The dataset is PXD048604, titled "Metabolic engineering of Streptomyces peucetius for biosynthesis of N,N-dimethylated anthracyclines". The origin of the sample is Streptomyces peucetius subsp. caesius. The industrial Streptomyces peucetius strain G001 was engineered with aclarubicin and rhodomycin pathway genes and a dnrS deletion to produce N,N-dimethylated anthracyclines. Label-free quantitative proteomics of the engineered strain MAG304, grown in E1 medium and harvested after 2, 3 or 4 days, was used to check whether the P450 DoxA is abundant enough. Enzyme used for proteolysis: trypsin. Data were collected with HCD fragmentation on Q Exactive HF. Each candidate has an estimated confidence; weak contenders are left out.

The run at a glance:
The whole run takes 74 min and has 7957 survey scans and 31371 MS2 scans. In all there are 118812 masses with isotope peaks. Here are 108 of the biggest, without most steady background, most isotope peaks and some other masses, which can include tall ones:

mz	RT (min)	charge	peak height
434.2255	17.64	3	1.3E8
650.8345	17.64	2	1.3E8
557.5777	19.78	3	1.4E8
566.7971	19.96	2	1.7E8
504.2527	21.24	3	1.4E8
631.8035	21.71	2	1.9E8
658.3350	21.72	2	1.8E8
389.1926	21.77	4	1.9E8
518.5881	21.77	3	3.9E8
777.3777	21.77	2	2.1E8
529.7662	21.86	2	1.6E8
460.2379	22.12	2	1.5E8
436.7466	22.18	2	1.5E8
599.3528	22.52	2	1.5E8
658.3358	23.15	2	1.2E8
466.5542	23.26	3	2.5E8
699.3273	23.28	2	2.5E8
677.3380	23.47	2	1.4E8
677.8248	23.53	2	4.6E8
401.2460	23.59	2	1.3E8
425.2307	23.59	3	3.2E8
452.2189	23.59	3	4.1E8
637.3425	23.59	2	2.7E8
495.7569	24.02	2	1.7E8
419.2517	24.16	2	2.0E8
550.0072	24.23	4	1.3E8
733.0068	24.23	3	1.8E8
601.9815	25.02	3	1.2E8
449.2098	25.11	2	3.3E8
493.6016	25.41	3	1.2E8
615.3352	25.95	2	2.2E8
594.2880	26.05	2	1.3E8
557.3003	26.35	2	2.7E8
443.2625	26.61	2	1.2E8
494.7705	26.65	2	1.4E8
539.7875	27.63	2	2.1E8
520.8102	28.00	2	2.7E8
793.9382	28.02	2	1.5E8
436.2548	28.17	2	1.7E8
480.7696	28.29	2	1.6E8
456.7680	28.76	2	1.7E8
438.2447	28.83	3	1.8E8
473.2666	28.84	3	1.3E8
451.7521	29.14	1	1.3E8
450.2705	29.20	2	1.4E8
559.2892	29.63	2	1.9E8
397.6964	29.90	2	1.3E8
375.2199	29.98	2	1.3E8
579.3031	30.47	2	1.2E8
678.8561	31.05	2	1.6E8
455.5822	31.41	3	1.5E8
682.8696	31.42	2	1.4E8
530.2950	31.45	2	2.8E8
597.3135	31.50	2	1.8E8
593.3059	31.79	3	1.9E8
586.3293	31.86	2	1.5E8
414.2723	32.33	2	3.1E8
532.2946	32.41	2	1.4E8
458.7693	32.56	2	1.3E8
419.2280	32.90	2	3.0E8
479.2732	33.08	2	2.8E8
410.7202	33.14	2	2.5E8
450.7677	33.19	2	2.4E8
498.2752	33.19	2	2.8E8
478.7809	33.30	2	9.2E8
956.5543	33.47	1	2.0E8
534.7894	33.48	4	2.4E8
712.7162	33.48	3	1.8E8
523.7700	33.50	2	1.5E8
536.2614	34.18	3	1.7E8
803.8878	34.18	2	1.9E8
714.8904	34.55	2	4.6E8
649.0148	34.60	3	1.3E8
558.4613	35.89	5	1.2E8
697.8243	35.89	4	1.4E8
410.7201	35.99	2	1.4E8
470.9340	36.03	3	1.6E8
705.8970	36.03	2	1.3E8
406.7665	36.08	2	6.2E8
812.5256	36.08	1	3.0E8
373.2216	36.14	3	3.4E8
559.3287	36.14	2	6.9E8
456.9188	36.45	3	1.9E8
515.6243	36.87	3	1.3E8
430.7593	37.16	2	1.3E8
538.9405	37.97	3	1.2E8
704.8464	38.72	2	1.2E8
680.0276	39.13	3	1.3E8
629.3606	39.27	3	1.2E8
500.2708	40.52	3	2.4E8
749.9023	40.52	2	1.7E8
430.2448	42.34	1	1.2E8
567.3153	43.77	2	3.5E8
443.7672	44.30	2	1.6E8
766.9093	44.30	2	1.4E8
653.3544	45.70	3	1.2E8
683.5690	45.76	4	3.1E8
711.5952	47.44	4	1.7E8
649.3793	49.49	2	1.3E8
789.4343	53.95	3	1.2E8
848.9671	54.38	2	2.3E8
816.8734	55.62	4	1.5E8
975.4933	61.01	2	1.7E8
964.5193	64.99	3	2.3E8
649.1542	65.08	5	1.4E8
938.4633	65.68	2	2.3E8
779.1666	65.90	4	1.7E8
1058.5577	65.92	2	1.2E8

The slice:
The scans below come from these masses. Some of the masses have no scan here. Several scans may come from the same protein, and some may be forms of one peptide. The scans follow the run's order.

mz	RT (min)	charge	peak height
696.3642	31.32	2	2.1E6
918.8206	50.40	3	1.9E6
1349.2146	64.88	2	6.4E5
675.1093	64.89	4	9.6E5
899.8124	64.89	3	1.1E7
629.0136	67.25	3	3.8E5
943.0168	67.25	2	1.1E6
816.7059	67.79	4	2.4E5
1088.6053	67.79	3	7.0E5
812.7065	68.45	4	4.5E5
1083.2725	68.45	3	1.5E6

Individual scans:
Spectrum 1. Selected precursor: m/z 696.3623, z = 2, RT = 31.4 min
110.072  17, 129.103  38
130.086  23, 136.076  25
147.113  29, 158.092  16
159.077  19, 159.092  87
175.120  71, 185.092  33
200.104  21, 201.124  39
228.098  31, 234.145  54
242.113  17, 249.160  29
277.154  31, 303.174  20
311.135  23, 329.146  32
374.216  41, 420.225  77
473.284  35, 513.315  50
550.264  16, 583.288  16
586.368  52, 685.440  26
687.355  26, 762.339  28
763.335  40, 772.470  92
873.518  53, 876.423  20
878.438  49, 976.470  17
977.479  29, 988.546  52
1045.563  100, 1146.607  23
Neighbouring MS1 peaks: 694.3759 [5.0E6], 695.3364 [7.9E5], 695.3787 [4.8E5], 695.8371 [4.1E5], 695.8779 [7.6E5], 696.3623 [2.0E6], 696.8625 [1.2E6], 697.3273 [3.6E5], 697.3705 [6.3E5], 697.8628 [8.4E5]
Assignments:
y1 +R 175.12
y4 +AGA 374.22
y5 +V 473.28
y6 +I 586.37
y7 +V 685.44
y8 +S 772.47
y9 +T 873.52
y10 +N[Deamidated] 988.55
y11 +G 1045.56
y12 +T 1146.61
y1-NH3 158.09
b3-H2O 228.10
b4-H2O 329.15
precursor-H2O²⁺ 687.36
internal GT 159.08
internal AGA 200.10
Peptide: SGTTGN[Deamidated]TSVIVAGAR
Certainty: almost certain
From: Probable acetyl-CoA acetyltransferase (OGH68_25190, A0ABY6IBR1)

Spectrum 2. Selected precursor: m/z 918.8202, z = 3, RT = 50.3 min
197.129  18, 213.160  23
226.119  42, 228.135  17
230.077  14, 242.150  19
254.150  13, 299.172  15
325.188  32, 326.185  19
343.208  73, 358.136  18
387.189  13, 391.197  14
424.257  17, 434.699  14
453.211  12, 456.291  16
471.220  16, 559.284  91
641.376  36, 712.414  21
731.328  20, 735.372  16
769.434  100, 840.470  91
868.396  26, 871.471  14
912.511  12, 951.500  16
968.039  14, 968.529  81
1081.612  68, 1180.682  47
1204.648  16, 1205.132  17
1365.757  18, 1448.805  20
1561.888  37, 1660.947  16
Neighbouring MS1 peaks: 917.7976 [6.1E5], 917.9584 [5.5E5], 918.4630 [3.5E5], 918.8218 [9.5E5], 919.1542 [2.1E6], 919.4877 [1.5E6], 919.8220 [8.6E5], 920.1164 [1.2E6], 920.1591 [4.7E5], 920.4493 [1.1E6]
Assignments: -
Peptide: unidentified

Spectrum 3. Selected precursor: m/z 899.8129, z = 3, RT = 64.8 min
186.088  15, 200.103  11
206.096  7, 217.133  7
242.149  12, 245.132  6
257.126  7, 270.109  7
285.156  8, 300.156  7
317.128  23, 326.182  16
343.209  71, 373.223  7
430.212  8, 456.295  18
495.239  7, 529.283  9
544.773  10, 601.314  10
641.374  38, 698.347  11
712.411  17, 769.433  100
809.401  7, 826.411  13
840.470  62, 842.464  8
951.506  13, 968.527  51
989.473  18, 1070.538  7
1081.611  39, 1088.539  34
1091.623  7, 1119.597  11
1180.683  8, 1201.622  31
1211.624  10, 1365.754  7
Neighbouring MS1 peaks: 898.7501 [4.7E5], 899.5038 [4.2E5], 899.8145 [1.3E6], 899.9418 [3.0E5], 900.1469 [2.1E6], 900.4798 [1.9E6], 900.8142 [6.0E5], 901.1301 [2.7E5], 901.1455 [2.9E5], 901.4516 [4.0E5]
Assignments:
y3 +PAR 343.21
y4 +I 456.30
y6 +GQ 641.37
y7 +A 712.41
y8 +G 769.43
y9 +A 840.47
y10 +Q 968.53
y11 +L 1081.61
y12 +V 1180.68
y14 +GQ 1365.75
b3 +AGI 242.15
b8 698.35
b9 +Q 826.41
b10 +Y 989.47
b11 +V 1088.54
b12 +I 1201.62
y3-NH3 326.18
y10-NH3 951.51
b11-H2O 1070.54
internal GQ 186.09
internal QA 200.10
internal IM 245.13
internal QAG 257.13
internal GQV 285.16
internal MGQ 317.13
internal IMGQ 430.21
Peptide: AGIGGDQVQYVIMGQVLQAGAGQIPAR
Certainty: almost certain
From: Probable acetyl-CoA acetyltransferase (OGH68_25190, A0ABY6IBR1)

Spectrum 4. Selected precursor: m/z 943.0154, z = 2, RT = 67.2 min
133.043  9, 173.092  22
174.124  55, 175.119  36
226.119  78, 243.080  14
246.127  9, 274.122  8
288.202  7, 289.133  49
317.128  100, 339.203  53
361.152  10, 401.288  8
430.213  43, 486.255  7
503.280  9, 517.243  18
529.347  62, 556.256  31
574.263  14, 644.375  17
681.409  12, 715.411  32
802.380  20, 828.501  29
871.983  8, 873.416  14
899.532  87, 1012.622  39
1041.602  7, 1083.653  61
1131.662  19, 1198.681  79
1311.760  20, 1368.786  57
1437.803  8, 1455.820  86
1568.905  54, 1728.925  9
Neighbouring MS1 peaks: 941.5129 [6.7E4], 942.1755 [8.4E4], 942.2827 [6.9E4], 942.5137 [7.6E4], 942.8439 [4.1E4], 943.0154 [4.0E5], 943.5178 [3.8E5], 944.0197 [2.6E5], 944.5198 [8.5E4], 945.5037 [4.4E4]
Assignments:
y1 +R 175.12
y2 +I 288.20
y3 +L 401.29
y4 +Q 529.35
y5 +D 644.38
y6 +A 715.41
y7 +L 828.50
y8 +A 899.53
y9 +I 1012.62
y10 +A 1083.65
y11 +D 1198.68
y12 +L 1311.76
y13 +G 1368.79
y14 +S 1455.82
y15 +L 1568.91
y16 +C[Carbamidomethyl] 1728.93
b2 +[Carbamidomethyl]-VC[Carbamidomethyl] 317.13
b3 +L 430.21
b4 +S 517.24
b5 +G 574.26
b7 +LD 802.38
b8 +A 873.42
y14-H2O 1437.80
b5-H2O 556.26
a2 289.13
internal C[Carbamidomethyl]L-CO 246.13
internal C[Carbamidomethyl]L 274.12
internal C[Carbamidomethyl]LS 361.15
immonium C(cam) 133.04
Peptide: [Carbamidomethyl]-VC[Carbamidomethyl]LSGLDAIALADQLIR
Certainty: highly likely
From: Probable acetyl-CoA acetyltransferase (OGH68_25190, A0ABY6IBR1)

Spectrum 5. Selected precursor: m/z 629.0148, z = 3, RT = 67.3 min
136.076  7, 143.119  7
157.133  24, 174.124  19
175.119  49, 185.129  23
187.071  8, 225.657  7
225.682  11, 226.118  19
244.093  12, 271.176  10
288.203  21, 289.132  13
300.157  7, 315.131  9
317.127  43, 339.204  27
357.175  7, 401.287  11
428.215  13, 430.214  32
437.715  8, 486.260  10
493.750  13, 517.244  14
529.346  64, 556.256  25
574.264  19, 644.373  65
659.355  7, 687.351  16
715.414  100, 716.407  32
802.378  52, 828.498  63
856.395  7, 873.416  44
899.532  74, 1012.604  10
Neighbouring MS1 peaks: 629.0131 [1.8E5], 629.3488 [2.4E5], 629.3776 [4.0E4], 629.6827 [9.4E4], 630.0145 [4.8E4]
Same neutral mass as scan 4, at another charge and at about the same time. Shared peaks include scan 4's y2, y3, y4, y5, y6, y7, y8 and y9.
Assignments:
y1 +R 175.12
y2 +I 288.20
y3 +L 401.29
y4 +Q 529.35
y5 +D 644.37
y6 +A 715.41
y7 +L 828.50
y8 +A 899.53
y9 +I 1012.60
b2 +[Carbamidomethyl]-VC[Carbamidomethyl] 317.13
b3 +L 430.21
b4 +S 517.24
b5 +G 574.26
b6 +L 687.35
b7 +D 802.38
b8 +A 873.42
y2-NH3 271.18
b5-H2O 556.26
a2 289.13
a6 659.36
internal AI-CO 157.13
internal AI 185.13
internal DA 187.07
internal DQ 244.09
internal LDA 300.16
internal ADQ 315.13
internal DQL 357.18
internal LADQ 428.22
Peptide: [Carbamidomethyl]-VC[Carbamidomethyl]LSGLDAIALADQLIR
Certainty: highly likely
From: Probable acetyl-CoA acetyltransferase (OGH68_25190, A0ABY6IBR1)

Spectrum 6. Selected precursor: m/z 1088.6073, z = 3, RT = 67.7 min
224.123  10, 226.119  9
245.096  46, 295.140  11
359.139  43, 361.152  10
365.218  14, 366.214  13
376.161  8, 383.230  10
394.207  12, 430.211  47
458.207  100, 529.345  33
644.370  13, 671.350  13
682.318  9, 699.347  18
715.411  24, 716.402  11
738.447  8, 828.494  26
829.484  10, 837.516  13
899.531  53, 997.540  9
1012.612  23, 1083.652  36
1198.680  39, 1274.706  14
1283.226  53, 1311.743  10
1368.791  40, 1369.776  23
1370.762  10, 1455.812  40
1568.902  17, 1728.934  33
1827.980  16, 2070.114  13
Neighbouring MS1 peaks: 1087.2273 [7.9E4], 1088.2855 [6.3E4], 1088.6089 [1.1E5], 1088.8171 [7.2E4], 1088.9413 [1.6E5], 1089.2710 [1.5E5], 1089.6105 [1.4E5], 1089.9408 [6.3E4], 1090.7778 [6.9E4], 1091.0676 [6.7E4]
Compared with scan 5, the neutral mass is about 1378.78 Da heavier. Recurring here: scan 5's y4, y5, y6, y7, y8 and y9.
Assignments:
y4 529.35
y5 +D 644.37
y6 +A 715.41
y7 +L 828.49
y8 +A 899.53
y9 +I 1012.61
y10 +A 1083.65
y11 +D 1198.68
y13 +GL 1368.79
y14 +S 1455.81
y15 +L 1568.90
y16 +C[Carbamidomethyl] 1728.93
y24²⁺ 1283.23
b7 699.35
y24-NH3²⁺ 1274.71
b7-NH3 682.32
a7 671.35
internal PM[Oxidation] 245.10
internal PM[Oxidation]N 359.14
internal M[Oxidation]NV 361.15
internal PALT 383.23
internal PM[Oxidation]NV 458.21
Peptide: AGIPM[Oxidation]NVPALTINKVC[Carbamidomethyl]LSGLDAIALADQLIR
Certainty: almost certain
From: Probable acetyl-CoA acetyltransferase (OGH68_25190, A0ABY6IBR1)

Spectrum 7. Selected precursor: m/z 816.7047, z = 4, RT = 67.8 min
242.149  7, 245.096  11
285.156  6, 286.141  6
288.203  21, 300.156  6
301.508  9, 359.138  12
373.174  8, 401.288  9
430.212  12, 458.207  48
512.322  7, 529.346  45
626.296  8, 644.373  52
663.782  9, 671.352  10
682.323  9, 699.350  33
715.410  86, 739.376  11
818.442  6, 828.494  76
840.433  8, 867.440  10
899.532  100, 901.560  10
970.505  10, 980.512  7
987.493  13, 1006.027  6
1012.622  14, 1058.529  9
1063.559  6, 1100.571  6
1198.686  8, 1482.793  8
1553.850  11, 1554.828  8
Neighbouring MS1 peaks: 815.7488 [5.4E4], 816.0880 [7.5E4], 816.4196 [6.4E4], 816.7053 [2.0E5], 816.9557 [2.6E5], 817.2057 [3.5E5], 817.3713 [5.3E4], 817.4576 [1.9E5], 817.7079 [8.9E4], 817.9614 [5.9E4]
The same neutral mass as scan 6, at another charge and at about the same time. Shared peaks include that scan's b7, y4, y5, y6, y7, y8, y9 and y11.
Assignments:
y2 +IR 288.20
y3 +L 401.29
y4 +Q 529.35
y5 +D 644.37
y6 +A 715.41
y7 +L 828.49
y8 +A 899.53
y9 +I 1012.62
y11 +DA 1198.69
b3 +AGI 242.15
b7 699.35
b9 +PA 867.44
y4-NH3 512.32
b7-NH3 682.32
b11-H2O 1063.56
a7 671.35
internal PM[Oxidation] 245.10
internal GLD 286.14
internal LDA 300.16
internal PM[Oxidation]N 359.14
internal SGLD 373.17
internal PM[Oxidation]NV 458.21
internal PM[Oxidation]NVPA 626.30
Peptide: AGIPM[Oxidation]NVPALTINKVC[Carbamidomethyl]LSGLDAIALADQLIR
Certainty: highly likely
From: Probable acetyl-CoA acetyltransferase (OGH68_25190, A0ABY6IBR1)

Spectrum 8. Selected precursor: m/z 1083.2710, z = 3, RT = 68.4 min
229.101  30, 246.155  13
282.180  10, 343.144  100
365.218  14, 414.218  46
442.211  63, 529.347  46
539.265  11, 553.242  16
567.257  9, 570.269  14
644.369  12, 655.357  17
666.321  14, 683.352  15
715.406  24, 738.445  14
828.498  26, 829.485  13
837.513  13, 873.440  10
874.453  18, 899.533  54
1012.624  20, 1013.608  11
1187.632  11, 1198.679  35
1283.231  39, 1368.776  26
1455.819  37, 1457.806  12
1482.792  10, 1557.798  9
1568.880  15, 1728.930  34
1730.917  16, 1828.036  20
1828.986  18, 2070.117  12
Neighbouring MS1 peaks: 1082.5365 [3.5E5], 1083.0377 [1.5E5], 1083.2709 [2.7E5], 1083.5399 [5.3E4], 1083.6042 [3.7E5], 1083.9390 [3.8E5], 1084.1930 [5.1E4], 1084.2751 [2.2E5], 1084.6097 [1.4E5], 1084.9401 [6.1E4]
Relative to scan 7, this peptide measures about 16.00 Da lighter. The peaks in common include that scan's y4, y5, y6, y7, y8, y9 and y11. Moved by the same mass: scan 7's b7 to 683.35.
Assignments:
y4 529.35
y5 +D 644.37
y6 +A 715.41
y7 +L 828.50
y8 +A 899.53
y9 +I 1012.62
y11 +DA 1198.68
y13 +GL 1368.78
y14 +S 1455.82
y15 +L 1568.88
y16 +C[Carbamidomethyl] 1728.93
y19 +NKV 2070.12
y24²⁺ 1283.23
b7 683.35
b6-NH3 567.26
b7-NH3 666.32
a7 655.36
internal PM 229.10
internal PAL 282.18
internal PMN 343.14
internal PMNV 442.21
internal PMNVP 539.27
Peptide: AGIPMNVPALTINKVC[Carbamidomethyl]LSGLDAIALADQLIR
Certainty: highly likely
From: Probable acetyl-CoA acetyltransferase (OGH68_25190, A0ABY6IBR1)

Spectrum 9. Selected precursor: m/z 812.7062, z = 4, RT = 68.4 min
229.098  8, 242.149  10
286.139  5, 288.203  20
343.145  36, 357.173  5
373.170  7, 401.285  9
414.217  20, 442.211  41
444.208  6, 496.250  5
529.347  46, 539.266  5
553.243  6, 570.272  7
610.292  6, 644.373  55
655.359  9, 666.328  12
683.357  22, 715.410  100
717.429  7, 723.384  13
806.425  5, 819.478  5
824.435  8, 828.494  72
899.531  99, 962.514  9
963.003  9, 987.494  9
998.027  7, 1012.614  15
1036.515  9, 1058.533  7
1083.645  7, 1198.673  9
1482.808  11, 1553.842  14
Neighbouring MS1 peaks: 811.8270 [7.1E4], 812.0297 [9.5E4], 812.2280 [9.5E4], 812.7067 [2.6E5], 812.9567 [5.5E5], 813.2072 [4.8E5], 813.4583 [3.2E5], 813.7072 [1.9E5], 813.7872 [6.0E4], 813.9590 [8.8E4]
Same neutral mass as scan 8, at another charge and at about the same time. Recurring here: scan 8's b7, y4, y5, y6, y7, y8, y9 and y11.
Assignments:
y2 +IR 288.20
y3 +L 401.29
y4 +Q 529.35
y5 +D 644.37
y6 +A 715.41
y7 +L 828.49
y8 +A 899.53
y9 +I 1012.61
y10 +A 1083.65
y11 +D 1198.67
b3 +AGI 242.15
b7 683.36
b7-NH3 666.33
a7 655.36
internal PM 229.10
internal GLD 286.14
internal PMN 343.15
internal SGLD 373.17
internal PMNV 442.21
internal PMNVP 539.27
Peptide: AGIPMNVPALTINKVC[Carbamidomethyl]LSGLDAIALADQLIR
Certainty: highly likely
From: Probable acetyl-CoA acetyltransferase (OGH68_25190, A0ABY6IBR1)

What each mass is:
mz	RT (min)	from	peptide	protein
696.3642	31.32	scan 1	SGTTGN[Deamidated]TSVIVAGAR	Probable acetyl-CoA acetyltransferase (A0ABY6IBR1)
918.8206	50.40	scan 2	unknown	-
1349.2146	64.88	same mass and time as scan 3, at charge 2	AGIGGDQVQYVIMGQVLQAGAGQIPAR	Probable acetyl-CoA acetyltransferase (A0ABY6IBR1)
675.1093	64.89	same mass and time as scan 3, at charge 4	AGIGGDQVQYVIMGQVLQAGAGQIPAR	Probable acetyl-CoA acetyltransferase (A0ABY6IBR1)
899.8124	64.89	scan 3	AGIGGDQVQYVIMGQVLQAGAGQIPAR	Probable acetyl-CoA acetyltransferase (A0ABY6IBR1)
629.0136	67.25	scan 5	[Carbamidomethyl]-VC[Carbamidomethyl]LSGLDAIALADQLIR	Probable acetyl-CoA acetyltransferase (A0ABY6IBR1)
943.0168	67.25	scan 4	[Carbamidomethyl]-VC[Carbamidomethyl]LSGLDAIALADQLIR	Probable acetyl-CoA acetyltransferase (A0ABY6IBR1)
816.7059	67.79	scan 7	AGIPM[Oxidation]NVPALTINKVC[Carbamidomethyl]LSGLDAIALADQLIR	Probable acetyl-CoA acetyltransferase (A0ABY6IBR1)
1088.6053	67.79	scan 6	AGIPM[Oxidation]NVPALTINKVC[Carbamidomethyl]LSGLDAIALADQLIR	Probable acetyl-CoA acetyltransferase (A0ABY6IBR1)
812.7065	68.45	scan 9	AGIPMNVPALTINKVC[Carbamidomethyl]LSGLDAIALADQLIR	Probable acetyl-CoA acetyltransferase (A0ABY6IBR1)
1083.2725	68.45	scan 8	AGIPMNVPALTINKVC[Carbamidomethyl]LSGLDAIALADQLIR	Probable acetyl-CoA acetyltransferase (A0ABY6IBR1)

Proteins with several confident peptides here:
- Scans 1, 3, 4, 5, 6, 7, 8 and 9: 4 peptides of Probable acetyl-CoA acetyltransferase (OGH68_25190, A0ABY6IBR1). These scans cover residues 2-16, 46-72 and 78-108 of its 400 residues.